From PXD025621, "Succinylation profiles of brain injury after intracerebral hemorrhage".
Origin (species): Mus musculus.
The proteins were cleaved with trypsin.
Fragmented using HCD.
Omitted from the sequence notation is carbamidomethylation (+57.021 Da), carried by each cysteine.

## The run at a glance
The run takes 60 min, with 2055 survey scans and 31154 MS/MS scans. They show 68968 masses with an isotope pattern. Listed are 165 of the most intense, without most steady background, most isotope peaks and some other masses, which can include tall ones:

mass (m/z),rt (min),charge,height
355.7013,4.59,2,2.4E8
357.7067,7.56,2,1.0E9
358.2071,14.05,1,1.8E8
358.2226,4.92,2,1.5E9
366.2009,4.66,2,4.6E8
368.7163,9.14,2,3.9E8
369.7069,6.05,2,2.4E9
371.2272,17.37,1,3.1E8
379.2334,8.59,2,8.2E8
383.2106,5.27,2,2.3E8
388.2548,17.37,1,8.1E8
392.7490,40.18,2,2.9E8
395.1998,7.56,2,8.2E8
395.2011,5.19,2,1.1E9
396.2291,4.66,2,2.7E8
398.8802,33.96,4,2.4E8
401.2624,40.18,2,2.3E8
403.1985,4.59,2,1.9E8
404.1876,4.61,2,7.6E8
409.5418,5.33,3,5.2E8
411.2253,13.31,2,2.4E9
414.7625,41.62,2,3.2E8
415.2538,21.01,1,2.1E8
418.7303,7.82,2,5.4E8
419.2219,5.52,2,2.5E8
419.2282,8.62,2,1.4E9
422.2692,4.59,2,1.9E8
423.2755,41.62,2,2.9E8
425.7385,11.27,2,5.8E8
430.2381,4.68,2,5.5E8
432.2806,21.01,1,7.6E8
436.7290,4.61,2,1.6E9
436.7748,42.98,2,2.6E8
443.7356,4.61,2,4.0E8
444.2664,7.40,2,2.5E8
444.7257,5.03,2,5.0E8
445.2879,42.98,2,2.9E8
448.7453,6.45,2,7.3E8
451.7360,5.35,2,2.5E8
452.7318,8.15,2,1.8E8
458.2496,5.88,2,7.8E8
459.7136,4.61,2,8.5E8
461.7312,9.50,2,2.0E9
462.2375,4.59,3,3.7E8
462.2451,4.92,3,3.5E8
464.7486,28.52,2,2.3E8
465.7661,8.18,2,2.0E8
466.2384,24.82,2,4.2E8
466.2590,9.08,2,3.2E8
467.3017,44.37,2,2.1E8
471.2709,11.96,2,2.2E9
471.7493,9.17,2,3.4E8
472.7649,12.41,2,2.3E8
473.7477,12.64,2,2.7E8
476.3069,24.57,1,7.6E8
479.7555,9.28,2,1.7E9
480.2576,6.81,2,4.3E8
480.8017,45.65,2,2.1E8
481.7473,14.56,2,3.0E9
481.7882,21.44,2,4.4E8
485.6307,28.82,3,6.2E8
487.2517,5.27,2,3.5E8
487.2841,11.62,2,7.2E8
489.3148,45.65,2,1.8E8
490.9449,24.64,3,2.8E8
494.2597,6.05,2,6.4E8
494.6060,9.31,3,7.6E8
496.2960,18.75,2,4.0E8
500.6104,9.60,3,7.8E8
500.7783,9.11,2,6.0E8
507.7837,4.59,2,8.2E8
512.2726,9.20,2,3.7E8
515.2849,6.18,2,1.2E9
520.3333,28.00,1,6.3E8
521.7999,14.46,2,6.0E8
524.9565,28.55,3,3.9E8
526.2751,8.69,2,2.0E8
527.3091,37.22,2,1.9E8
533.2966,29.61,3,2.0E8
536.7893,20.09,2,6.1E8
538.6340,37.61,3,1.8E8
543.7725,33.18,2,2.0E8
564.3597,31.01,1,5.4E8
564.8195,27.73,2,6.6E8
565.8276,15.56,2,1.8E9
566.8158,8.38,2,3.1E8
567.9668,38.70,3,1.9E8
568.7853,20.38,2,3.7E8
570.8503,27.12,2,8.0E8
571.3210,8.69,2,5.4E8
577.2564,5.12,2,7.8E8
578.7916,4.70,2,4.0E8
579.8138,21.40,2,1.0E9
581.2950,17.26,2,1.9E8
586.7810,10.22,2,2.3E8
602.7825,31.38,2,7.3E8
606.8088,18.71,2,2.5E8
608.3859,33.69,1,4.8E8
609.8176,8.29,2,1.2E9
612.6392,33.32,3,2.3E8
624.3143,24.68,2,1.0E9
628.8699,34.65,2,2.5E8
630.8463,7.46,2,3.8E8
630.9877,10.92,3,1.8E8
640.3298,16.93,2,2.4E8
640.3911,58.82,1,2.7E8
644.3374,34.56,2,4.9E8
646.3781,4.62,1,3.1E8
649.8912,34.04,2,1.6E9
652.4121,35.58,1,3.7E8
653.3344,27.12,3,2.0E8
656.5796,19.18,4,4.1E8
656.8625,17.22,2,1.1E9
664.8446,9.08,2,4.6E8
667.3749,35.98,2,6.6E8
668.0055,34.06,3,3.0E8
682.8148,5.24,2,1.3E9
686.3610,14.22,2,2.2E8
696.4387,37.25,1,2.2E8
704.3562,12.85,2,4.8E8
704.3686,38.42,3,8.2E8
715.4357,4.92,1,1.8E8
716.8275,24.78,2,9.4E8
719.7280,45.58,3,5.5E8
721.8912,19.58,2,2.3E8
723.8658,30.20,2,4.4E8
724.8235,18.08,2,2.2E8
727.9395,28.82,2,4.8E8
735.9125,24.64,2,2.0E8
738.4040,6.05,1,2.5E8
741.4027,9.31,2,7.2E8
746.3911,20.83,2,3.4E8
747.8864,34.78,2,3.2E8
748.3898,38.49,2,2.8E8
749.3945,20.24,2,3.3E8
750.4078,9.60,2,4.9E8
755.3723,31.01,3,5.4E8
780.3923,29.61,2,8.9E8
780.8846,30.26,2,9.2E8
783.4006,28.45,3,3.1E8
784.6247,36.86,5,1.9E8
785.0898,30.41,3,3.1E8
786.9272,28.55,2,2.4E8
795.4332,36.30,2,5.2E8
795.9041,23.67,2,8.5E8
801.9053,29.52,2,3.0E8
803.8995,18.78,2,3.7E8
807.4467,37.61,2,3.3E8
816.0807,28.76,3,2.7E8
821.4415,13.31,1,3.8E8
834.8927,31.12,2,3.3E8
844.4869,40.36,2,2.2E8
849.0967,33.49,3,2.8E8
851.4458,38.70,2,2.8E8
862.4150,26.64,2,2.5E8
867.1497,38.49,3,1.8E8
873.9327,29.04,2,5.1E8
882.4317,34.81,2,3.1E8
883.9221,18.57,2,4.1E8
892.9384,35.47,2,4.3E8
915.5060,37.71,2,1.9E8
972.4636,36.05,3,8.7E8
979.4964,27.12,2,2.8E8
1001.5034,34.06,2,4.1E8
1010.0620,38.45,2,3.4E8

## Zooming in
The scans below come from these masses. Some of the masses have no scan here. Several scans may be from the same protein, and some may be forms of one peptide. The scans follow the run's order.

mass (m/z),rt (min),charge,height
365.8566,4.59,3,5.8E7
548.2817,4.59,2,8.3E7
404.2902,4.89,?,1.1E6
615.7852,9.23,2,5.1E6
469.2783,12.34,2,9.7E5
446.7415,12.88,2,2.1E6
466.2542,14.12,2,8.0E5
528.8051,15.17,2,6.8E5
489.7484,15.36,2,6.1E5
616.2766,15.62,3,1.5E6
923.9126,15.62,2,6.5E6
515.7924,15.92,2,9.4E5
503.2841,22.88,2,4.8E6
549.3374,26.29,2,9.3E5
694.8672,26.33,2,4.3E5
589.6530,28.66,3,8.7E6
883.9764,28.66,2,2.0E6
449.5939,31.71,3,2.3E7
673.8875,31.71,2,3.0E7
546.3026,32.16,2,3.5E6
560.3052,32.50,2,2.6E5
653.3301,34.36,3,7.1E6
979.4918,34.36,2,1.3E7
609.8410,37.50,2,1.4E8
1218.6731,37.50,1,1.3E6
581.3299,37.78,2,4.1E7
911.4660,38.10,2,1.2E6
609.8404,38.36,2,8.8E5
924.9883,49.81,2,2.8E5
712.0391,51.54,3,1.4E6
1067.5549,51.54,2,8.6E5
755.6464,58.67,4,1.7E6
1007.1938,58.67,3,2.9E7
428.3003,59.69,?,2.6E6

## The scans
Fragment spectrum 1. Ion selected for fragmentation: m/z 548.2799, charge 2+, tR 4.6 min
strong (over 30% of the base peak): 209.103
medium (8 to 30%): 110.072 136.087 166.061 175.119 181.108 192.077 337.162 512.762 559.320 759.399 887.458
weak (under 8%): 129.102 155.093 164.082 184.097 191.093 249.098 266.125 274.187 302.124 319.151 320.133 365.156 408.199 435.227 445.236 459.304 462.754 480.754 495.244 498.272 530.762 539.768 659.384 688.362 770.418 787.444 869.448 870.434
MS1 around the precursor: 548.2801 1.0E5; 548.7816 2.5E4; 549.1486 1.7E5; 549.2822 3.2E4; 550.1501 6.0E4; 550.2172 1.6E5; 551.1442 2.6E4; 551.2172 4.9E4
Fragment ions:
ion	m/z
y1 +R	175.119
y2 +V	274.187
y4 +GK[Succinyl]	559.320
y5 +E	688.362
y6 +A	759.399
y7 +Q	887.458
y8++ +H	512.762
b2 +AH	209.103
b3 +Q	337.162
b4 +A	408.199
y7-H2O	869.448
y7-NH3	870.434
y7-H2O++	435.227
b2-H2O	191.093
b3-H2O	319.151
b3-NH3	320.133
a2	181.108
parent-NH3++	539.768
int HQ	266.125
Imm-H	110.072
Sequences that fit:
1. AHQAEGK[Succinyl]VR (almost certain, 99%)
Protein: Peroxiredoxin-5, mitochondrial (Prdx5, P99029)

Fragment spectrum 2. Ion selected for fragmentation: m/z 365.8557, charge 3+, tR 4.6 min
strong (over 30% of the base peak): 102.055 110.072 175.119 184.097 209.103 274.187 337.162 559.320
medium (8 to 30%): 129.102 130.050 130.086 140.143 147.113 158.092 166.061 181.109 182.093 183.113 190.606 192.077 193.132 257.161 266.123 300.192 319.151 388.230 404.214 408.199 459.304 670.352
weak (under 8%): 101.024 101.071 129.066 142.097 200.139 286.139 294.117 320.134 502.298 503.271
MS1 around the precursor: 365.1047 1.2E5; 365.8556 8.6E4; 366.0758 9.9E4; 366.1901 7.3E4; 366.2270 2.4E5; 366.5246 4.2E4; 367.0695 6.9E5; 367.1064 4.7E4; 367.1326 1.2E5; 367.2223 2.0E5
The same neutral mass as scan 1, at another charge and at about the same time. Recurring here: scan 1's b2, b3, b4, y1, y2 and y4.
Fragment ions:
ion	m/z
y1 +R	175.119
y2 +V	274.187
y3 +K[Succinyl]	502.298
y4 +G	559.320
b2 +AH	209.103
b3 +Q	337.162
b4 +A	408.199
y1-NH3	158.092
y2-NH3	257.161
y5-H2O	670.352
b3-H2O	319.151
b3-NH3	320.134
a2	181.109
int HQ	266.123
int GK[Succinyl]	286.139
Imm-Q	101.071
Imm-E	102.055
Imm-H	110.072
Sequences that fit:
1. AHQAEGK[Succinyl]VR (almost certain, 99%)
Protein: Peroxiredoxin-5, mitochondrial (Prdx5, P99029)

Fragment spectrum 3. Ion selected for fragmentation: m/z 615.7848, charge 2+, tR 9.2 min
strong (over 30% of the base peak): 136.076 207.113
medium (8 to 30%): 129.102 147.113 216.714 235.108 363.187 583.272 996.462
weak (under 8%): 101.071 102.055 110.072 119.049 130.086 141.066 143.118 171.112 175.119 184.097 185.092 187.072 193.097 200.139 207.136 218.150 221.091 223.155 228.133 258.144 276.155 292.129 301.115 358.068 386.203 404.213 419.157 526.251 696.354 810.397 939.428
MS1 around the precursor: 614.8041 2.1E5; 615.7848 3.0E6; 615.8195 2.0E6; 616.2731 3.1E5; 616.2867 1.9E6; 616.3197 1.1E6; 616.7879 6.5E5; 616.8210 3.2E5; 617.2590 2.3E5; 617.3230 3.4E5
Fragment ions:
ion	m/z
y1 +K	147.113
y2 +E	276.155
y3 +S	363.187
y4 +Y	526.251
y5 +G	583.272
y6 +I	696.354
y7 +N	810.397
y9 +GE	996.462
b2 +AY	235.108
b3 +G	292.129
y1-H2O	129.102
y1-NH3	130.086
y2-H2O	258.144
a2	207.113
int IG-CO	143.118
int IG	171.112
int GE	187.072
int YG-CO	193.097
int NI-CO	200.139
int YG	221.091
int NI	228.133
int GEN	301.115
Imm-E	102.055
Imm-Y	136.076
Sequences that fit:
1. AYGENIGYSEK (almost certain, 99%)
Protein: Sodium/potassium-transporting ATPase subunit beta-1 (Atp1b1, P14094)

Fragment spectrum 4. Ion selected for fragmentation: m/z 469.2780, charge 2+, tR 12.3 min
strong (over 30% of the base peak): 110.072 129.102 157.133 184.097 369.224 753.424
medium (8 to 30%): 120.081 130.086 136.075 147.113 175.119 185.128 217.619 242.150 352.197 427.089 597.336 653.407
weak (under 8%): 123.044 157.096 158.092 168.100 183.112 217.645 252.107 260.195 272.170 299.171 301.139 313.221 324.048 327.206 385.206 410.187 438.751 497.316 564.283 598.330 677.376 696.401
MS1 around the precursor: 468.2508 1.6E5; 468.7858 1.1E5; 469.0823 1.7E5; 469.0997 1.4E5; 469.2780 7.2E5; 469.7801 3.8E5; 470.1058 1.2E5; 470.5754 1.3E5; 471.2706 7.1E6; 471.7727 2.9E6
Fragment ions:
ion	m/z
y1 +R	175.119
y2 +P	272.170
y3 +P	369.224
y4 +K[Succinyl]	597.336
y4++	299.171
y5 +V	696.401
y6 +G	753.424
b2 +AI	185.128
b3 +G	242.150
y1-NH3	158.092
y3-NH3	352.197
a2	157.133
int GV-CO	129.102
int GV	157.096
int GVK[Succinyl]	385.206
Sequences that fit:
1. AIGVK[Succinyl]PPR (almost certain, 99%)
Protein: Transitional endoplasmic reticulum ATPase (Vcp, Q01853)

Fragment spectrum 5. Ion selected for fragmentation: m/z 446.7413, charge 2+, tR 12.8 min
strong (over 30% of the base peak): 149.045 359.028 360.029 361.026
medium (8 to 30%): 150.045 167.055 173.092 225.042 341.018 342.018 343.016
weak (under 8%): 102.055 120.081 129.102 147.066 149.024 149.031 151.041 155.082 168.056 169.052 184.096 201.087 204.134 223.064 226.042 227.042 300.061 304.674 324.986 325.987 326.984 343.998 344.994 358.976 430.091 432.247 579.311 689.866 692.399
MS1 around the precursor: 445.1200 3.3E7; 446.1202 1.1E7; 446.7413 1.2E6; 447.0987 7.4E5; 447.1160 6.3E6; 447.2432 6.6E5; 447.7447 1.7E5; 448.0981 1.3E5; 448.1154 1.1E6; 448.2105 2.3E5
Fragment ions:
ion	m/z
y2 +GK	204.134
y3 +K[Succinyl]	432.247
y4 +F	579.311
y5 +L	692.399
b2 +AE	201.087
y1-H2O	129.102
a2	173.092
Imm-E	102.055
Imm-F	120.081
Sequences that fit:
1. AELFK[Succinyl]GK (about even, 40%)
Protein: Peroxiredoxin-5, mitochondrial (Prdx5, P99029), if the peptide is right

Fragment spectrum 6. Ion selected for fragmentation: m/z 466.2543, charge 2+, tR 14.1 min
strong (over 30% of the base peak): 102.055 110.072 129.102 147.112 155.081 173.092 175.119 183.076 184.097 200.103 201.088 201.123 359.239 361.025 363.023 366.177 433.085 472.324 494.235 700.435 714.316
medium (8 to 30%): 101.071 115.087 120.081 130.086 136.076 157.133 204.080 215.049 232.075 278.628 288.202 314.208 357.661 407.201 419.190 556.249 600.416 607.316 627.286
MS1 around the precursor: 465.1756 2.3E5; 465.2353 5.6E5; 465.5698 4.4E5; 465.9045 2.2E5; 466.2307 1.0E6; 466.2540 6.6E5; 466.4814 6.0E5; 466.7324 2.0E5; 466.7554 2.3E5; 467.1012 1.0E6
Fragment ions:
ion	m/z
y1 +R	175.119
y2 +I	288.202
y3 +A	359.239
y4 +L	472.324
y5 +K[Succinyl]	700.435
b2 +AC	232.075
b4-NH3	556.249
b4-NH3++	278.628
b5-NH3	627.286
a2	204.080
Sequences that fit:
1. ACK[Succinyl]LAIR (almost certain, 99%)
Protein: Transitional endoplasmic reticulum ATPase (Vcp, Q01853)

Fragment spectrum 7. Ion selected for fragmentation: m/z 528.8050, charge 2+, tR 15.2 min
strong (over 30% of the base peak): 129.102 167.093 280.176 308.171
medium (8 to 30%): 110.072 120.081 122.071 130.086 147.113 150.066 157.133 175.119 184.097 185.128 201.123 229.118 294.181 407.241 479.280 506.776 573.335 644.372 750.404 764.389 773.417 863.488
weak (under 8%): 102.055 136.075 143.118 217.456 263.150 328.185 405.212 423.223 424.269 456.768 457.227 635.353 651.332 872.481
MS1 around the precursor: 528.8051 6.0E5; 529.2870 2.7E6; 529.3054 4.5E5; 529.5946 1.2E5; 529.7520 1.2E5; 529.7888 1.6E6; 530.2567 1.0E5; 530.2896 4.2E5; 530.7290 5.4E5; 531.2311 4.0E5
Fragment ions:
ion	m/z
y1 +R	175.119
y4 +AK[Succinyl]V	573.335
y5 +A	644.372
y6 +E	773.417
y7 +V	872.481
b2 +LA	185.128
a2	157.133
Imm-E	102.055
Sequences that fit:
1. LAVEAAK[Succinyl]VR (almost certain, 99%)
Protein: Small ribosomal subunit protein mS22 (Mrps22, Q9CXW2)

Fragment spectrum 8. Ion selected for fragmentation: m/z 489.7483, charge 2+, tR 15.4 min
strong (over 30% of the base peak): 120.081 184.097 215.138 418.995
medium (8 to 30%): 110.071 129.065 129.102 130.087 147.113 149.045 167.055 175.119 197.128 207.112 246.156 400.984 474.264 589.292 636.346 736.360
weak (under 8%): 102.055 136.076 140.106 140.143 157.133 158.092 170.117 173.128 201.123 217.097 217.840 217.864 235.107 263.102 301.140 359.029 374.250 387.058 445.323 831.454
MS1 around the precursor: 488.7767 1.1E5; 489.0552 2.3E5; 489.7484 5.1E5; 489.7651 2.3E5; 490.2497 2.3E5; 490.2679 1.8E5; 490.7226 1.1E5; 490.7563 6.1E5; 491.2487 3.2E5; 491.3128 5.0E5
Fragment ions:
ion	m/z
y1 +R	175.119
y2 +A	246.156
y3 +K[Succinyl]	474.264
y4 +D	589.292
y5 +F	736.360
y1-NH3	158.092
a1	102.055
a2	215.138
Imm-F	120.081
Sequences that fit:
1. EIFDK[Succinyl]AR (almost certain, 99%)
Protein: Transitional endoplasmic reticulum ATPase (Vcp, Q01853)

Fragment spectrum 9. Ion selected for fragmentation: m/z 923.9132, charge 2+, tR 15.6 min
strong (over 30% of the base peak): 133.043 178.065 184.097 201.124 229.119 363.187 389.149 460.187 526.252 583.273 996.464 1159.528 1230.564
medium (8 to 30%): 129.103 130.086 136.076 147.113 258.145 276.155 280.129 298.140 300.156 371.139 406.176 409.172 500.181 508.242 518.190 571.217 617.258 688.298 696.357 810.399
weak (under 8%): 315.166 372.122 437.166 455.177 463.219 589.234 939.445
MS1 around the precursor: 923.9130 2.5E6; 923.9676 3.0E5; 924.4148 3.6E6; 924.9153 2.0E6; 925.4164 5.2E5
Compared with scan 3, this peptide measures about 616.26 Da heavier. Recurring here: scan 3's y1, y2, y3, y4, y5, y6, y7 and y9.
Fragment ions:
ion	m/z
y1 +K	147.113
y2 +E	276.155
y3 +S	363.187
y4 +Y	526.252
y5 +G	583.273
y6 +I	696.357
y7 +N	810.399
y8 +E	939.445
y9 +G	996.464
y10 +Y	1159.528
y11 +A	1230.564
b2 +VE	229.119
b3 +C	389.149
b4 +K[Succinyl]	617.258
b5 +A	688.298
y1-H2O	129.103
y1-NH3	130.086
y2-H2O	258.145
y4-H2O	508.242
b3-H2O	371.139
a2	201.124
int K[Succinyl]A	300.156
int GYSE	437.166
int CK[Succinyl]A	460.187
int K[Succinyl]AY	463.219
int ECK[Succinyl]-H2O	500.181
int ECK[Succinyl]	518.190
Imm-C(cam)	133.043
Imm-Y	136.076
Sequences that fit:
1. VECK[Succinyl]AYGENIGYSEK (almost certain, 99%)
Protein: Sodium/potassium-transporting ATPase subunit beta-1 (Atp1b1, P14094)

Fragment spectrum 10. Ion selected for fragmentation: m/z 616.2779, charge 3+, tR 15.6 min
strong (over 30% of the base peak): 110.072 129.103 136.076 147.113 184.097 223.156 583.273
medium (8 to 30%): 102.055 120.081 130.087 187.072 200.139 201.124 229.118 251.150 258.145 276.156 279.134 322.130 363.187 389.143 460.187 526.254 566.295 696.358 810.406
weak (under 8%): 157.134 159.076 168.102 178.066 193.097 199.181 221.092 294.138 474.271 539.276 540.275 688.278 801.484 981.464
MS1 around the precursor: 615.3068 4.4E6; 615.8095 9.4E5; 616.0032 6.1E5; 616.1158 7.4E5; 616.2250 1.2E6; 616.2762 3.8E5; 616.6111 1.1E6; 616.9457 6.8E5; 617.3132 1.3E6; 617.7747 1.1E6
The same neutral mass as scan 9, at another charge and at about the same time. The peaks in common include that scan's b2, y1, y2, y3, y4, y5, y6 and y7.
Fragment ions:
ion	m/z
y1 +K	147.113
y2 +E	276.156
y3 +S	363.187
y4 +Y	526.254
y5 +G	583.273
y6 +I	696.358
y7 +N	810.406
b2 +VE	229.118
y1-H2O	129.103
y1-NH3	130.087
y2-H2O	258.145
a2	201.124
int GE-CO	159.076
int GE	187.072
int YG-CO	193.097
int YG	221.092
int CK[Succinyl]A	460.187
Imm-E	102.055
Imm-Y	136.076
Sequences that fit:
1. VECK[Succinyl]AYGENIGYSEK (almost certain, 99%)
Protein: Sodium/potassium-transporting ATPase subunit beta-1 (Atp1b1, P14094)

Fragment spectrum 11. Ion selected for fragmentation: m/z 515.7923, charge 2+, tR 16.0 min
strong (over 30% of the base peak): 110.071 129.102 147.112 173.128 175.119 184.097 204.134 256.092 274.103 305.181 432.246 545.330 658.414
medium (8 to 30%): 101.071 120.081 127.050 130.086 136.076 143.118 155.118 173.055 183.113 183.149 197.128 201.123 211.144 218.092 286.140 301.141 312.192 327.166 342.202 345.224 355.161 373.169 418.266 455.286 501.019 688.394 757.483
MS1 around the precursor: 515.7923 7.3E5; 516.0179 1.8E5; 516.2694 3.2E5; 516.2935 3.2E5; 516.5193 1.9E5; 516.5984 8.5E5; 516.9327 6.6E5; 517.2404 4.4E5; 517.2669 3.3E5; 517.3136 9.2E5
Fragment ions:
ion	m/z
y1 +K	147.112
y2 +G	204.134
y3 +K[Succinyl]	432.246
y4 +L	545.330
y5 +L	658.414
y6 +V	757.483
b2 +GD	173.055
b3 +T	274.103
b4 +V	373.169
y1-H2O	129.102
y1-NH3	130.086
b3-H2O	256.092
b4-H2O	355.161
int LLK[Succinyl]	455.286
Sequences that fit:
1. GDTVLLK[Succinyl]GK (almost certain, 99%)
Protein: Transitional endoplasmic reticulum ATPase (Vcp, Q01853)

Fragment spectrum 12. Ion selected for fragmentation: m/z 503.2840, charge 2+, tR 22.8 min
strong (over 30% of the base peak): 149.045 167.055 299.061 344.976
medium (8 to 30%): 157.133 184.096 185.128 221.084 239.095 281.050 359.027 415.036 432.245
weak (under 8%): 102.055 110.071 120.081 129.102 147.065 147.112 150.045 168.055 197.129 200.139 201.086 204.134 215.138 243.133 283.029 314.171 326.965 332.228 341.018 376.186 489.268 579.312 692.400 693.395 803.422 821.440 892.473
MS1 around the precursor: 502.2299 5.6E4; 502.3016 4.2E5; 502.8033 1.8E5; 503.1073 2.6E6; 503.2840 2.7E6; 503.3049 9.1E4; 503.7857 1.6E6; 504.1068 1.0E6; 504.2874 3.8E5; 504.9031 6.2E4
Fragment ions:
ion	m/z
y1 +K	147.112
y2 +G	204.134
y3 +K[Succinyl]	432.245
y4 +F	579.312
y5 +L	692.400
y6 +E	821.440
y7 +A	892.473
b2 +LA	185.128
b3 +E	314.171
y1-H2O	129.102
y6-H2O	803.422
a2	157.133
Imm-E	102.055
Imm-F	120.081
Sequences that fit:
1. LAELFK[Succinyl]GK (highly likely, 90%)
Protein: Peroxiredoxin-5, mitochondrial (Prdx5, P99029)

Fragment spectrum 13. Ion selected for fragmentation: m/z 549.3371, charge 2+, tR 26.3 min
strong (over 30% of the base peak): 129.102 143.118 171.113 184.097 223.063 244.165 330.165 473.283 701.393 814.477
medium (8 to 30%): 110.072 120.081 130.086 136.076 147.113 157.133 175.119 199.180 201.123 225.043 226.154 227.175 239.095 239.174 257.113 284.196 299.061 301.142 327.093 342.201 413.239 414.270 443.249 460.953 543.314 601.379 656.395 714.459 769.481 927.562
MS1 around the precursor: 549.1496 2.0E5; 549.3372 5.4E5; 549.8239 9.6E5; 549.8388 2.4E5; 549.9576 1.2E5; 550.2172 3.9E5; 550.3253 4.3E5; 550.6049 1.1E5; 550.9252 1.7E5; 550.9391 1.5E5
Fragment ions:
ion	m/z
y1 +R	175.119
y4 +ANL	473.283
y5 +K[Succinyl]	701.393
y6 +L	814.477
y7 +I	927.562
b2 +VA	171.113
b3 +I	284.196
a2	143.118
int LK[Succinyl]A	413.239
Sequences that fit:
1. VAILK[Succinyl]ANLR (almost certain, 99%)
Protein: Transitional endoplasmic reticulum ATPase (Vcp, Q01853)

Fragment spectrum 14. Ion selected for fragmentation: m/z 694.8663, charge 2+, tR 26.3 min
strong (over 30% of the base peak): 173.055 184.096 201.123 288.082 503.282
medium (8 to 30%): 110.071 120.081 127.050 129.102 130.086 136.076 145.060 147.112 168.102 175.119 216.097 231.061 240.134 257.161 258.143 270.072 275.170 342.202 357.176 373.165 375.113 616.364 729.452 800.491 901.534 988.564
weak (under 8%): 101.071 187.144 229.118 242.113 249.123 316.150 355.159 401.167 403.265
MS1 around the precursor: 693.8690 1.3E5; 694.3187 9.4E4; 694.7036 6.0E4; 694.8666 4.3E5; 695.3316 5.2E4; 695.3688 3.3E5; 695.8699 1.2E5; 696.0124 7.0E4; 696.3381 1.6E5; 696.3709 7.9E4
Fragment ions:
ion	m/z
y1 +K	147.112
y2 +Q	275.170
y3 +K[Succinyl]	503.282
y4 +L	616.364
y5 +I	729.452
y6 +A	800.491
y7 +T	901.534
y8 +S	988.564
b2 +GD	173.055
b3 +D	288.082
b4 +L	401.167
y1-H2O	129.102
y1-NH3	130.086
y2-H2O	257.161
y2-NH3	258.143
b3-H2O	270.072
a2	145.060
int LS	201.123
int DL	229.118
int DD	231.061
int DLS	316.150
int LK[Succinyl]	342.202
int K[Succinyl]Q	357.176
Imm-Q	101.071
Sequences that fit:
1. GDDLSTAILK[Succinyl]QK (almost certain, 99%)
Protein: Transitional endoplasmic reticulum ATPase (Vcp, Q01853)

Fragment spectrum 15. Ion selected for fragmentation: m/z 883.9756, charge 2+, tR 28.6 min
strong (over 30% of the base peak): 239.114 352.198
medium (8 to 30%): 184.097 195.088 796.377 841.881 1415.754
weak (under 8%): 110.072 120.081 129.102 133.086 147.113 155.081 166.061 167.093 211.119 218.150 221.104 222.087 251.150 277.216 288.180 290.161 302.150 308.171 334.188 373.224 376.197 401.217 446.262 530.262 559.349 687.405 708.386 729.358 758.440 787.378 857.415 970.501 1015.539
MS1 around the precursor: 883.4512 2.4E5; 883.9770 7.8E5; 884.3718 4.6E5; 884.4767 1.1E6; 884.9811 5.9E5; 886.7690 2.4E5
Fragment ions:
ion	m/z
y1 +K	147.113
y2 +A	218.150
y3 +K[Succinyl]	446.262
y4 +L	559.349
y6 +GA	687.405
y7 +A	758.440
y9 +EQ	1015.539
y13	1415.754
y13++	708.386
b2 +TH	239.114
b3 +L	352.198
y1-H2O	129.102
b2-H2O	221.104
b3-H2O	334.188
a2	211.119
int PG	155.081
int HL	251.150
int PGF	302.150
int PGFV	401.217
int PGFVE	530.262
Imm-H	110.072
Imm-F	120.081
Sequences that fit:
1. THLPGFVEQAGALK[Succinyl]AK (almost certain, 99%)
Protein: Peroxiredoxin-5, mitochondrial (Prdx5, P99029)

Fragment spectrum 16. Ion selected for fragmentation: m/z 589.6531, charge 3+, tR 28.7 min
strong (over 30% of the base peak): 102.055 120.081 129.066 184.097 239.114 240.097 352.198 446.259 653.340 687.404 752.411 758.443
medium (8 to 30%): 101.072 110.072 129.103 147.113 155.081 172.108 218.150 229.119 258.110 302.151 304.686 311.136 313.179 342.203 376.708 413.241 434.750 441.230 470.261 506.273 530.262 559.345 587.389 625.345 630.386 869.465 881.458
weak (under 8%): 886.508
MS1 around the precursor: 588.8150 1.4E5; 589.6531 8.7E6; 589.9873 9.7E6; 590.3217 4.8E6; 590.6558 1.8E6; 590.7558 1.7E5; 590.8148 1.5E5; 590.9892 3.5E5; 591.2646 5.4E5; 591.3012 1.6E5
The same neutral mass as scan 15, at another charge and at about the same time. Shared peaks include that scan's b2, b3, y1, y2, y3, y4, y6 and y7.
Fragment ions:
ion	m/z
y1 +K	147.113
y2 +A	218.150
y3 +K[Succinyl]	446.259
y4 +L	559.345
y5 +A	630.386
y6 +G	687.404
y7 +A	758.443
y8 +Q	886.508
b2 +TH	239.114
b3 +L	352.198
b5 +PG	506.273
b6 +F	653.340
b7 +V	752.411
b7++	376.708
b8 +E	881.458
b8++	441.230
y1-H2O	129.103
y8-NH3	869.465
a6	625.345
int AG	129.066
int PG	155.081
int VE	229.119
int EQ-H2O	240.097
int EQ	258.110
int PGF	302.151
int LK[Succinyl]	342.203
int ALK[Succinyl]	413.241
int GALK[Succinyl]	470.261
int PGFVE	530.262
Imm-Q	101.072
Imm-E	102.055
Imm-H	110.072
Imm-F	120.081
Sequences that fit:
1. THLPGFVEQAGALK[Succinyl]AK (almost certain, 99%)
Protein: Peroxiredoxin-5, mitochondrial (Prdx5, P99029)

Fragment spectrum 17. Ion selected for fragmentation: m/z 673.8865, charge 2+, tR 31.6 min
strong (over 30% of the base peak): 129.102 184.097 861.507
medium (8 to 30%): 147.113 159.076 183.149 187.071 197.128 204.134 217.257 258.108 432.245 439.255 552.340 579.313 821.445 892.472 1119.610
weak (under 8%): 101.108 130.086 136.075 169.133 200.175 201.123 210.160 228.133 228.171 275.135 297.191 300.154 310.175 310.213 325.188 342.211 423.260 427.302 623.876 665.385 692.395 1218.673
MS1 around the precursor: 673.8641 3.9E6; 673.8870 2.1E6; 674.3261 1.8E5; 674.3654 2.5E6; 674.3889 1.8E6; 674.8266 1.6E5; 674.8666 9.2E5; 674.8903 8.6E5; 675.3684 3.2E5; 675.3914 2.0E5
Against scan 12, the neutral mass is about 341.20 Da heavier. Shared peaks include that scan's y1, y2, y3, y4, y5, y6 and y7.
Fragment ions:
ion	m/z
y1 +K	147.113
y2 +G	204.134
y3 +K[Succinyl]	432.245
y4 +F	579.313
y5 +L	692.395
y6 +E	821.445
y7 +A	892.472
y9 +NL	1119.610
y10 +V	1218.673
b2 +KV	228.171
b3 +N	342.211
y1-H2O	129.102
y1-NH3	130.086
b2-H2O	210.160
b3-NH3	325.188
a1	101.108
a2	200.175
Sequences that fit:
1. KVNLAELFK[Succinyl]GK (almost certain, 99%)
Protein: Peroxiredoxin-5, mitochondrial (Prdx5, P99029)

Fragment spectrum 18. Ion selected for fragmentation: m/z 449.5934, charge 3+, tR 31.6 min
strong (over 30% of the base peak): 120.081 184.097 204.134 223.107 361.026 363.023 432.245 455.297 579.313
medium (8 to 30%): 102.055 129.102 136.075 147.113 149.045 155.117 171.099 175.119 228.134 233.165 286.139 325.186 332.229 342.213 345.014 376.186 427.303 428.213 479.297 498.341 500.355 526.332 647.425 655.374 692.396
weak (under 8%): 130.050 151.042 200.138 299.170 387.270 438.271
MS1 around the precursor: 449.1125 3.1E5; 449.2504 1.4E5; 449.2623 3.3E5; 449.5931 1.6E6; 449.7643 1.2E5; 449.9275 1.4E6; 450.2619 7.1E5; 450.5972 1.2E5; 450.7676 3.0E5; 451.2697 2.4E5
Same neutral mass as scan 17, in a different charge state and at about the same time. The peaks in common include scan 17's b3, y1, y2, y3, y4 and y5.
Fragment ions:
ion	m/z
y1 +K	147.113
y2 +G	204.134
y3 +K[Succinyl]	432.245
y4 +F	579.313
y5 +L	692.396
b3 +KVN	342.213
b4 +L	455.297
b5 +A	526.332
b6 +E	655.374
y1-H2O	129.102
b3-NH3	325.186
b4-NH3	438.271
a4	427.303
a5	498.341
int NL-CO	200.138
int NL	228.134
int K[Succinyl]G	286.139
int NLA	299.170
int FK[Succinyl]	376.186
int NLAE	428.213
Imm-E	102.055
Imm-F	120.081
Sequences that fit:
1. KVNLAELFK[Succinyl]GK (almost certain, 99%)
Protein: Peroxiredoxin-5, mitochondrial (Prdx5, P99029)

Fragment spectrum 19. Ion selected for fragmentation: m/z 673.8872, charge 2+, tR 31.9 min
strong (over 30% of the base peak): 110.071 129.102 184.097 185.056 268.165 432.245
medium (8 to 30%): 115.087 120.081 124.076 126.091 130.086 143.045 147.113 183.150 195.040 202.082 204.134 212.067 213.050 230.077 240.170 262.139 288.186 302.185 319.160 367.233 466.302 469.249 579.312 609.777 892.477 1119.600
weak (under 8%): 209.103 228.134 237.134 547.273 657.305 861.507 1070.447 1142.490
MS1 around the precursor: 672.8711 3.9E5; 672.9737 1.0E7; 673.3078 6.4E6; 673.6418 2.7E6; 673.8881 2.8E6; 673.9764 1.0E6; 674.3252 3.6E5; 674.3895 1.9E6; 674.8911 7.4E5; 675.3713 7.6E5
The same precursor as scan 17 and at about the same time. Recurring here: scan 17's y1, y2, y3, y4, y7 and y9.
Fragment ions:
ion	m/z
y1 +K	147.113
y2 +G	204.134
y3 +K[Succinyl]	432.245
y4 +F	579.312
y7 +AEL	892.477
y9 +NL	1119.600
y1-H2O	129.102
y1-NH3	130.086
Imm-F	120.081
Sequences that fit:
1. KVNLAELFK[Succinyl]GK (almost certain, 99%)
Protein: Peroxiredoxin-5, mitochondrial (Prdx5, P99029)

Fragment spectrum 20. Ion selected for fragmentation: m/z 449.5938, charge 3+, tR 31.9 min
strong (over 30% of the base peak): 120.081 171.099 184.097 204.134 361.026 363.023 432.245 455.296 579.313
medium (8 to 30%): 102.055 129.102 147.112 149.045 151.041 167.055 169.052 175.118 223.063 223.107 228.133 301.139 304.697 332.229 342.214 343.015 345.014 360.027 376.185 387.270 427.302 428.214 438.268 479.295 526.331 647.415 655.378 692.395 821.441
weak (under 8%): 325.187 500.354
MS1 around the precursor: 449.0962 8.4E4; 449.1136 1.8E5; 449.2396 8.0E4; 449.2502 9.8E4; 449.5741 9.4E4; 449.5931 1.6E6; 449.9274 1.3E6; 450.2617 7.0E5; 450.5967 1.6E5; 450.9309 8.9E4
The same neutral mass as scan 19, in a different charge state and at about the same time. The peaks in common include that scan's y1, y2, y3 and y4.
Fragment ions:
ion	m/z
y1 +K	147.112
y2 +G	204.134
y3 +K[Succinyl]	432.245
y4 +F	579.313
y5 +L	692.395
y6 +E	821.441
b3 +KVN	342.214
b4 +L	455.296
b5 +A	526.331
b6 +E	655.378
y1-H2O	129.102
b3-NH3	325.187
b4-NH3	438.268
a4	427.302
int NLAE	428.214
Imm-E	102.055
Imm-F	120.081
Sequences that fit:
1. KVNLAELFK[Succinyl]GK (almost certain, 99%)
Protein: Peroxiredoxin-5, mitochondrial (Prdx5, P99029)

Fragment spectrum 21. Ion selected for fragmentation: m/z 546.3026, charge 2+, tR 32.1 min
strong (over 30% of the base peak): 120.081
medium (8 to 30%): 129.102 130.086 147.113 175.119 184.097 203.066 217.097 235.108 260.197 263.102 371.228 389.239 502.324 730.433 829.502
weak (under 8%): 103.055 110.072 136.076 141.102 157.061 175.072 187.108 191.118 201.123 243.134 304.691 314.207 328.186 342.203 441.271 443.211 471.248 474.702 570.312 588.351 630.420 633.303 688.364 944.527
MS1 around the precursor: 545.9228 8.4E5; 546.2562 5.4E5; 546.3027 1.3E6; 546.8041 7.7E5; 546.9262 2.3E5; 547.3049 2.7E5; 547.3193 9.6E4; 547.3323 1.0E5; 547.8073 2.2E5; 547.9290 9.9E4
Fragment ions:
ion	m/z
y1 +K	147.113
y2 +I	260.197
y3 +E	389.239
y4 +I	502.324
y5 +K[Succinyl]	730.433
y6 +V	829.502
y7 +D	944.527
b2 +FD	263.102
y1-H2O	129.102
y1-NH3	130.086
y3-H2O	371.228
a2	235.108
int IE	243.134
int K[Succinyl]I-CO	314.207
int VK[Succinyl]	328.186
int K[Succinyl]I	342.203
int VK[Succinyl]I	441.271
int DVK[Succinyl]	443.211
int VK[Succinyl]IE	570.312
Imm-F	120.081
Sequences that fit:
1. FDVK[Succinyl]IEIK (almost certain, 99%)
Protein: Sodium/potassium-transporting ATPase subunit beta-1 (Atp1b1, P14094)

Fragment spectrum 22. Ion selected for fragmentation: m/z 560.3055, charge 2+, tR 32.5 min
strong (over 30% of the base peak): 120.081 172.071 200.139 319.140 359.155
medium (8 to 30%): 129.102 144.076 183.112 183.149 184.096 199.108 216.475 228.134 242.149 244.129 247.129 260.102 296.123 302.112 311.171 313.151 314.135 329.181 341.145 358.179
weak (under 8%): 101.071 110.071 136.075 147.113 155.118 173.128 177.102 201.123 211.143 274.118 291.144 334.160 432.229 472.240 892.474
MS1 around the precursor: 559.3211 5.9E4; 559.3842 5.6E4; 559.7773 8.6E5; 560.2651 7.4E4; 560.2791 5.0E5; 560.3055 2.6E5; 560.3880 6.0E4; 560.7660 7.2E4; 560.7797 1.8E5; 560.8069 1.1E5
Fragment ions: no ion series assigned
Sequences that fit: unassigned

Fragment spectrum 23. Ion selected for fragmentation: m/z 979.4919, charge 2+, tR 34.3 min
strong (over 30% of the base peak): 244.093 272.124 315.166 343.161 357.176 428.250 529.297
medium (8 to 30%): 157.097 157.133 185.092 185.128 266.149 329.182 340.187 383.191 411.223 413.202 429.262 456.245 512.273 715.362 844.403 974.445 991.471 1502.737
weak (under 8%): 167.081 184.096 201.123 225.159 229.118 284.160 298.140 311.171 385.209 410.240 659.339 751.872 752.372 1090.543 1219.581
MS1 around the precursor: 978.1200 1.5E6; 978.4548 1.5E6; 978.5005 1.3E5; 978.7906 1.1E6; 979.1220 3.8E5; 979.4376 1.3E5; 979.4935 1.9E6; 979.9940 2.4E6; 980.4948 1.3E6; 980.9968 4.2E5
Fragment ions:
ion	m/z
y4	529.297
y6 +GE	715.362
y7 +E	844.403
y8 +F	991.471
y9 +V	1090.543
y10 +E	1219.581
y13 +PSV	1502.737
y13++	751.872
b2 +VG	157.097
b3 +D	272.124
b4 +A	343.161
b5 +I	456.245
y4-NH3	512.273
y8-NH3	974.445
a4	315.166
a5	428.250
int AI-CO	157.133
int PS-H2O	167.081
int PS	185.092
int AI	185.128
int VE-CO	201.123
int VE	229.118
int GDA	244.093
int PSV-H2O	266.149
int PSV	284.160
int GDAI	357.176
int PGK[Succinyl]	383.191
int PSVE	413.202
int PSVEVF	659.339
y13++ isotope	752.372
Sequences that fit:
1. VGDAIPSVEVFEGEPGK[Succinyl]K (highly likely, 95%)
Protein: Peroxiredoxin-5, mitochondrial (Prdx5, P99029)

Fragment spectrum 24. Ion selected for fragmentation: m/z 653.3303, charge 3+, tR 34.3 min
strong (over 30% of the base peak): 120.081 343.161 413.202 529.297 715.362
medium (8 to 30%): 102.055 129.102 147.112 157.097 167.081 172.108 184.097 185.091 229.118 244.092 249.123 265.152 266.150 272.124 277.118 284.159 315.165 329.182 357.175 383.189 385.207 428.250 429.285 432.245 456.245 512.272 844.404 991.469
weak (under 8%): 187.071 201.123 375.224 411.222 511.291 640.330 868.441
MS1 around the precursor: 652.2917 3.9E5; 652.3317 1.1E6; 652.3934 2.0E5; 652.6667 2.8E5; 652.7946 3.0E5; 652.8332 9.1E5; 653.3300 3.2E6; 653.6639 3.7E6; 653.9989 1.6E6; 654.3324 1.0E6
Same neutral mass as scan 23, at another charge and at about the same time. Recurring here: scan 23's b2, b3, b4, b5, y4, y6, y7 and y8.
Fragment ions:
ion	m/z
y1 +K	147.112
y2 +K[Succinyl]	375.224
y3 +G	432.245
y4 +P	529.297
y4++	265.152
y6 +GE	715.362
y7 +E	844.404
y8 +F	991.469
b2 +VG	157.097
b3 +D	272.124
b4 +A	343.161
b5 +I	456.245
b7 +PS	640.330
b9 +VE	868.441
y4-H2O	511.291
y4-NH3	512.272
a2	129.102
a4	315.165
a5	428.250
int PS-H2O	167.081
int PS	185.091
int DA	187.071
int VE-CO	201.123
int VE	229.118
int GDA	244.092
int FE-CO	249.123
int PSV-H2O	266.150
int FE	277.118
int PSV	284.159
int GDAI	357.175
int PGK[Succinyl]	383.189
int PSVE	413.202
Imm-E	102.055
Imm-F	120.081
Sequences that fit:
1. VGDAIPSVEVFEGEPGK[Succinyl]K (almost certain, 99%)
Protein: Peroxiredoxin-5, mitochondrial (Prdx5, P99029)

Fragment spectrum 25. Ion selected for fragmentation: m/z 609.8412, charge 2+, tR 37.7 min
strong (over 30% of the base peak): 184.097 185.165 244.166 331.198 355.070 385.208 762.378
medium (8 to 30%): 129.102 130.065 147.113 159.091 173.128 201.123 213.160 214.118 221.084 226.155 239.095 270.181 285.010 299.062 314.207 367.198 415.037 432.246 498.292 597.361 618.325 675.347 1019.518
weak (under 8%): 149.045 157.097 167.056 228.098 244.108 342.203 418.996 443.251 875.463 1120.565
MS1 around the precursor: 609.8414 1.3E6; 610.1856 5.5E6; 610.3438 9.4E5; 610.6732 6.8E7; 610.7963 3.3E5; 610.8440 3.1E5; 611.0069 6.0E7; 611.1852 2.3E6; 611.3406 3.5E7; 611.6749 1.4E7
Relative to scan 18, the neutral mass is about 128.09 Da lighter. Recurring here: scan 18's y1 and y3. Shifted by that mass: that scan's b3 to 214.118 (b2 here).
Fragment ions:
ion	m/z
y1 +K	147.113
y3 +K[Succinyl]G	432.246
b2 +VN	214.118
y1-H2O	129.102
y7-NH3	875.463
Sequences that fit:
1. VNLAELFK[Succinyl]GK (highly likely, 90%)
Protein: Peroxiredoxin-5, mitochondrial (Prdx5, P99029)

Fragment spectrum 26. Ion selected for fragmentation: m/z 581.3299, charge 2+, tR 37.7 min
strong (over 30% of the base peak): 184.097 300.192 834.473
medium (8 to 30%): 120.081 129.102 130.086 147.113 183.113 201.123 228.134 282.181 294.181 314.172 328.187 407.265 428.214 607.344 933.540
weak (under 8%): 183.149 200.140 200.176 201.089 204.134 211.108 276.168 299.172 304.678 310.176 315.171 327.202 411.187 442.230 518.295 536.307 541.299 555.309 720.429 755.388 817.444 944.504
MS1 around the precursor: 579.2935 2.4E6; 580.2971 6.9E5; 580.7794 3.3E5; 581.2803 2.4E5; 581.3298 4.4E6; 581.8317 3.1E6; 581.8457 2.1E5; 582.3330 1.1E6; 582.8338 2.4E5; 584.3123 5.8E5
Fragment ions:
ion	m/z
y1 +K	147.113
y2 +F	294.181
y3 +L	407.265
y4 +E	536.307
y5 +A	607.344
y6 +L	720.429
y7 +N	834.473
y8 +V	933.540
b2 +K[Succinyl]V	328.187
b3 +N	442.230
b4 +L	555.309
b6 +AE	755.388
y1-H2O	129.102
y1-NH3	130.086
y2-H2O	276.168
y4-H2O	518.295
y7-NH3	817.444
b2-H2O	310.176
a1	201.123
a2	300.192
int NL-CO	200.140
int AE	201.089
int NL	228.134
int NLA	299.172
int LAE	314.172
int VNL	327.202
int NLAE	428.214
Imm-F	120.081
Sequences that fit:
1. K[Succinyl]VNLAELFK (almost certain, 99%)
Protein: Peroxiredoxin-5, mitochondrial (Prdx5, P99029)

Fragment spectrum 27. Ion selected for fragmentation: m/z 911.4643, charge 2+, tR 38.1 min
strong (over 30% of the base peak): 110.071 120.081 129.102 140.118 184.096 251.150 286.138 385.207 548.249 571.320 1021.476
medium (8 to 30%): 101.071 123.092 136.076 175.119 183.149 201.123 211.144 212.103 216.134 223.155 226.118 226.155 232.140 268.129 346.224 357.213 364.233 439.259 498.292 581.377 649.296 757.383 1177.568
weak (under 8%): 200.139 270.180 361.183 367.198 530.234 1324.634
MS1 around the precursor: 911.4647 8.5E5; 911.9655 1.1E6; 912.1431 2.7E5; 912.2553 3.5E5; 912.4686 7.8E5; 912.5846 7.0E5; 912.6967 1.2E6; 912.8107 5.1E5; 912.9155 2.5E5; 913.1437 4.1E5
Fragment ions:
ion	m/z
y5	548.249
y6 +T	649.296
y10	1021.476
y12 +GV	1177.568
y13 +F	1324.634
b2 +K[Succinyl]G	286.138
b3 +V	385.207
b4 +L	498.292
y1-H2O	129.102
y2-H2O	216.134
y5-H2O	530.234
b2-H2O	268.129
b3-H2O	367.198
a1	201.123
a3	357.213
int PGA	226.118
int GVL	270.180
Imm-F	120.081
Sequences that fit:
1. K[Succinyl]GVLFGVPGAFTPGCSK (highly likely, 90%)
Protein: Peroxiredoxin-5, mitochondrial (Prdx5, P99029)

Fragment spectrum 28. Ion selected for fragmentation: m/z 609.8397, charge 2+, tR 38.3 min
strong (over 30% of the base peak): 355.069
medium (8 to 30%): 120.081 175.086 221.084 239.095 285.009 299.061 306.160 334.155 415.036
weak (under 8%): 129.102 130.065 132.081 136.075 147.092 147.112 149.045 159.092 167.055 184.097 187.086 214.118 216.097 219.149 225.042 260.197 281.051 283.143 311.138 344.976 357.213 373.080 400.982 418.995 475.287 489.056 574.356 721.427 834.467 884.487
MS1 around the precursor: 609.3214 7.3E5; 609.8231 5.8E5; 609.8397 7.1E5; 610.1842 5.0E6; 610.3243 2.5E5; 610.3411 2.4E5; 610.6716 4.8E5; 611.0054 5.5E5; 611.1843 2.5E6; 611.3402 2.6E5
Fragment ions:
ion	m/z
y1 +K	147.112
b2 +VN	214.118
y1-H2O	129.102
Imm-F	120.081
Sequences that fit:
1. VNLAELFK[Succinyl]GK (about even, 60%)
Protein: Peroxiredoxin-5, mitochondrial (Prdx5, P99029), if the peptide is right
Further peaks fit a co-eluting peptide: FWYFVSQLK (2+), giving y2 260.197, b2 334.155, y4 475.287, y5 574.356, y6 721.427, y7 884.487

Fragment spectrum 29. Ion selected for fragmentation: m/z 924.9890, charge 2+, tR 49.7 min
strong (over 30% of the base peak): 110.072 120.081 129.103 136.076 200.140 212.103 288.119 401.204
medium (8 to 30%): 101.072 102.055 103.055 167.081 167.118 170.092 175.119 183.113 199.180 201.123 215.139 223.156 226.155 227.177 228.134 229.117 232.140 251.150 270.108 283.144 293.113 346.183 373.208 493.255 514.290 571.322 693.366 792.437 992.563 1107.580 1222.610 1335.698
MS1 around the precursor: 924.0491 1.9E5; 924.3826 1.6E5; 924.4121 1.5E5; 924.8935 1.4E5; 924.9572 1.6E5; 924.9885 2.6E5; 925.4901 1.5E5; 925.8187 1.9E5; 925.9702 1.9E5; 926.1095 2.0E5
Fragment ions:
ion	m/z
y1 +R	175.119
y3 +GN	346.183
y4 +F	493.255
y6 +SL	693.366
y7 +V	792.437
y9 +SL	992.563
y10 +D	1107.580
y11 +D	1222.610
y12 +L	1335.698
b3 +ATD	288.119
b4 +L	401.204
b5 +L	514.290
b3-H2O	270.108
a4	373.208
Imm-F	120.081
Sequences that fit:
1. ATDLLLDDSLVSLFGNR (almost certain, 99%)
Protein: Peroxiredoxin-5, mitochondrial (Prdx5, P99029)

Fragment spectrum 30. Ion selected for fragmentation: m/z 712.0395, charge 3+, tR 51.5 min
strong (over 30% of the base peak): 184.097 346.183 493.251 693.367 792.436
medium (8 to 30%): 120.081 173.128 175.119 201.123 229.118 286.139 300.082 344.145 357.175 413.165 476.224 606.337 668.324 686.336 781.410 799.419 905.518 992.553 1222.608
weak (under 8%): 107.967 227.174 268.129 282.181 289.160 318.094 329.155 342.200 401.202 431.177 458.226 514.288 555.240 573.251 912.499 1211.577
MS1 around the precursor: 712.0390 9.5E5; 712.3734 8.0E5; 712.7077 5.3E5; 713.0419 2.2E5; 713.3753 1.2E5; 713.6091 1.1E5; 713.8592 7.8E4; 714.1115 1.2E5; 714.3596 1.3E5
Against scan 29, this peptide measures about 285.13 Da heavier. The peaks in common include that scan's y1, y3, y4, y6, y7, y9 and y11. Shifted by that mass: that scan's b3 to 573.251 (b5 here), b4 to 686.336 (b6 here), b5 to 799.419 (b7 here).
Fragment ions:
ion	m/z
y1 +R	175.119
y2 +N	289.160
y3 +G	346.183
y4 +F	493.251
y5 +L	606.337
y6 +S	693.367
y7 +V	792.436
y8 +L	905.518
y9 +S	992.553
y11 +DD	1222.608
b2 +GK[Succinyl]	286.139
b3 +A	357.175
b4 +T	458.226
b5 +D	573.251
b6 +L	686.336
b7 +L	799.419
b8 +L	912.499
y3-NH3	329.155
y4-NH3	476.224
b2-H2O	268.129
b5-H2O	555.240
b6-H2O	668.324
b7-H2O	781.410
b11-H2O	1211.577
int SL-CO	173.128
int SL	201.123
int LL	227.174
int DL	229.118
int DDS-H2O	300.082
int DDS	318.094
int DLL	342.200
int LDD	344.145
int K[Succinyl]AT	401.202
int LDDS	431.177
Imm-F	120.081
Sequences that fit:
1. GK[Succinyl]ATDLLLDDSLVSLFGNR (highly likely, 90%)
Protein: Peroxiredoxin-5, mitochondrial (Prdx5, P99029)

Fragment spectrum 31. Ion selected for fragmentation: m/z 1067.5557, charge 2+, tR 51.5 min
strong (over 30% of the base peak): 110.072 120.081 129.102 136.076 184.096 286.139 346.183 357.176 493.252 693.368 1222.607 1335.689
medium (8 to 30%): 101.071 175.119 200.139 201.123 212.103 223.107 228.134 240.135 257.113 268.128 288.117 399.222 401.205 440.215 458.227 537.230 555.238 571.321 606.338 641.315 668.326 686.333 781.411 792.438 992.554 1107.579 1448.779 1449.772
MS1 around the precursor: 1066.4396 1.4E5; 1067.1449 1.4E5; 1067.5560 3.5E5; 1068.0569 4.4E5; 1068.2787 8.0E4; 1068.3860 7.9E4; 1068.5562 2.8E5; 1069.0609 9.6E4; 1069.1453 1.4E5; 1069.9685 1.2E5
Same neutral mass as scan 30, in a different charge state and at about the same time. Recurring here: that scan's y1, y3, y4, y5, y6, y7, y9 and y11.
Fragment ions:
ion	m/z
y1 +R	175.119
y3 +GN	346.183
y4 +F	493.252
y5 +L	606.338
y6 +S	693.368
y7 +V	792.438
y9 +SL	992.554
y10 +D	1107.579
y11 +D	1222.607
y12 +L	1335.689
y13 +L	1448.779
b2 +GK[Succinyl]	286.139
b3 +A	357.176
b4 +T	458.227
b6 +DL	686.333
b2-H2O	268.128
b4-H2O	440.215
b5-H2O	555.238
b6-H2O	668.326
b7-H2O	781.411
int SL	201.123
int ATD	288.117
int K[Succinyl]AT	401.205
Imm-F	120.081
y13 isotope	1449.772
Sequences that fit:
1. GK[Succinyl]ATDLLLDDSLVSLFGNR (highly likely, 90%)
Protein: Peroxiredoxin-5, mitochondrial (Prdx5, P99029)

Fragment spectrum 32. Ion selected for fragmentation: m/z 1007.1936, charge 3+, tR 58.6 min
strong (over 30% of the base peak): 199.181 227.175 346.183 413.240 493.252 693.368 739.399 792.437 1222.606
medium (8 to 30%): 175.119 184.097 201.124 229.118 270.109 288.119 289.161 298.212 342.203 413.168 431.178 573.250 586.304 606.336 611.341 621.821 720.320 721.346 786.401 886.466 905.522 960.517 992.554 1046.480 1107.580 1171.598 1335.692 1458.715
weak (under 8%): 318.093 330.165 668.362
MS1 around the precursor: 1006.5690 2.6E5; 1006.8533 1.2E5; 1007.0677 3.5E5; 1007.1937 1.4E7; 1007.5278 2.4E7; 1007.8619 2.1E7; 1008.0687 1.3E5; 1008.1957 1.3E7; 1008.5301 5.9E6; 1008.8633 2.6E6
Against scan 31, the neutral mass is about 885.46 Da heavier. The peaks in common include scan 31's y4, y5, y6, y7, y9, y10, y11 and y12. Shifted by that mass: that scan's b2 to 1171.598 (b11 here).
Fragment ions:
ion	m/z
y1 +R	175.119
y2 +N	289.161
y3 +G	346.183
y4 +F	493.252
y5 +L	606.336
y6 +S	693.368
y7 +V	792.437
y8 +L	905.522
y9 +S	992.554
y10 +D	1107.580
y11 +D	1222.606
y12 +L	1335.692
b2 +LL	227.175
b3 +A	298.212
b4 +D	413.240
b6 +PT	611.341
b7 +G	668.362
b8 +A	739.399
b9 +F	886.466
b11 +GK[Succinyl]	1171.598
b11++	586.304
b12++ +A	621.821
b14 +TD	1458.715
b15++ +L	786.401
b14-NH3++	721.346
a2	199.181
int SL	201.124
int DL	229.118
int ATD-H2O	270.109
int ATD	288.119
int DDS	318.093
int TDL	330.165
int DLL	342.203
int LDDS	431.178
Sequences that fit:
1. LLADPTGAFGK[Succinyl]ATDLLLDDSLVSLFGNR (almost certain, 99%)
Protein: Peroxiredoxin-5, mitochondrial (Prdx5, P99029)

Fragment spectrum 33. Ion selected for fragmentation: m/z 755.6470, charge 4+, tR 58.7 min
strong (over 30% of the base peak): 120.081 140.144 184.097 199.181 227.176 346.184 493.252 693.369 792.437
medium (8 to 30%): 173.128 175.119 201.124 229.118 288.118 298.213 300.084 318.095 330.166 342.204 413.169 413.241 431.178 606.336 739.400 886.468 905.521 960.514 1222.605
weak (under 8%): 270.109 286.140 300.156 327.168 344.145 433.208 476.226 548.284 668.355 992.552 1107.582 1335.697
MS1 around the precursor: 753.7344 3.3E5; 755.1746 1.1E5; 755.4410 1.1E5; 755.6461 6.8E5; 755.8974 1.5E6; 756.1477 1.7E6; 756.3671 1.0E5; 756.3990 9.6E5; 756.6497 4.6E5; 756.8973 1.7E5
Same neutral mass as scan 32, in a different charge state and at about the same time. Shared peaks include that scan's y5, y6, y7, y8, y9, y10, y11 and y12.
Fragment ions:
ion	m/z
y1 +R	175.119
y3 +GN	346.184
y4 +F	493.252
y5 +L	606.336
y6 +S	693.369
y7 +V	792.437
y8 +L	905.521
y9 +S	992.552
y10 +D	1107.582
y11 +D	1222.605
y12 +L	1335.697
b2 +LL	227.176
b3 +A	298.213
b4 +D	413.241
b8	739.400
b9 +F	886.468
y4-NH3	476.226
a2	199.181
int SL-CO	173.128
int SL	201.124
int DL	229.118
int ATD-H2O	270.109
int GK[Succinyl]	286.140
int ATD	288.118
int DDS-H2O	300.084
int K[Succinyl]A	300.156
int DDS	318.095
int PTGA	327.168
int TDL	330.166
int DLL	342.204
int LDD	344.145
int LDDS	431.178
int FGK[Succinyl]	433.208
Imm-F	120.081
Sequences that fit:
1. LLADPTGAFGK[Succinyl]ATDLLLDDSLVSLFGNR (almost certain, 99%)
Protein: Peroxiredoxin-5, mitochondrial (Prdx5, P99029)

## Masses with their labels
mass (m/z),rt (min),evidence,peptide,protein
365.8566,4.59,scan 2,AHQAEGK[Succinyl]VR,Prdx5
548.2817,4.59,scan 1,AHQAEGK[Succinyl]VR,Prdx5
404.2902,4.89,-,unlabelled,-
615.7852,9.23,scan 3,AYGENIGYSEK,Atp1b1
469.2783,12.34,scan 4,AIGVK[Succinyl]PPR,Vcp
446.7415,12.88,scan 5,AELFK[Succinyl]GK (only a guess),"Prdx5, if the peptide is right"
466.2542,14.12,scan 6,ACK[Succinyl]LAIR,Vcp
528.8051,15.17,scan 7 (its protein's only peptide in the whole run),LAVEAAK[Succinyl]VR,Mrps22 (rests on one peptide)
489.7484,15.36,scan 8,EIFDK[Succinyl]AR,Vcp
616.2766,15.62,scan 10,VECK[Succinyl]AYGENIGYSEK,Atp1b1
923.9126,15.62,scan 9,VECK[Succinyl]AYGENIGYSEK,Atp1b1
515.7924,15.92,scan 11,GDTVLLK[Succinyl]GK,Vcp
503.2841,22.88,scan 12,LAELFK[Succinyl]GK,Prdx5
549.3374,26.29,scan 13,VAILK[Succinyl]ANLR,Vcp
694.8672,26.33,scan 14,GDDLSTAILK[Succinyl]QK,Vcp
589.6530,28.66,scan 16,THLPGFVEQAGALK[Succinyl]AK,Prdx5
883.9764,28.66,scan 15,THLPGFVEQAGALK[Succinyl]AK,Prdx5
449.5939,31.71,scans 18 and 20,KVNLAELFK[Succinyl]GK,Prdx5
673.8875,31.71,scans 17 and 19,KVNLAELFK[Succinyl]GK,Prdx5
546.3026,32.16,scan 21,FDVK[Succinyl]IEIK,Atp1b1
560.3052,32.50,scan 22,unlabelled,-
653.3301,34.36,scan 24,VGDAIPSVEVFEGEPGK[Succinyl]K,Prdx5
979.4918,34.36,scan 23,VGDAIPSVEVFEGEPGK[Succinyl]K,Prdx5
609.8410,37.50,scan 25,VNLAELFK[Succinyl]GK,Prdx5
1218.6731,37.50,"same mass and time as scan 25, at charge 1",VNLAELFK[Succinyl]GK,Prdx5
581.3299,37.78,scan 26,K[Succinyl]VNLAELFK,Prdx5
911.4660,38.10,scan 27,K[Succinyl]GVLFGVPGAFTPGCSK,Prdx5
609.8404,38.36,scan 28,VNLAELFK[Succinyl]GK (uncertain),"Prdx5, if the peptide is right"
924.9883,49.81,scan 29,ATDLLLDDSLVSLFGNR,Prdx5
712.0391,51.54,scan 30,GK[Succinyl]ATDLLLDDSLVSLFGNR,Prdx5
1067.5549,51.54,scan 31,GK[Succinyl]ATDLLLDDSLVSLFGNR,Prdx5
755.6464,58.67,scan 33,LLADPTGAFGK[Succinyl]ATDLLLDDSLVSLFGNR,Prdx5
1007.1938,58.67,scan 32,LLADPTGAFGK[Succinyl]ATDLLLDDSLVSLFGNR,Prdx5
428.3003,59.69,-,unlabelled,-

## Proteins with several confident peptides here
- Scans 1, 2, 12, 15, 16, 17, 18, 19, 20, 23, 24, 25, 26, 27, 29, 30, 31, 32 and 33: 11 peptides of Peroxiredoxin-5, mitochondrial (Prdx5, P99029). These scans cover residues 54-114 and 136-172 of its 210 residues. Scans 5 and 28 may belong here too.
- Scans 3, 9, 10 and 21: 3 peptides of Sodium/potassium-transporting ATPase subunit beta-1 (Atp1b1, P14094). These scans cover residues 275-289 and 296-303 of its 304 residues.
- Scans 4, 6, 8, 11, 13 and 14: 6 peptides of Transitional endoplasmic reticulum ATPase (Vcp, Q01853). These scans cover residues 9-20, 54-62, 232-239, 561-567, 654-662 and 694-700 of its 806 residues.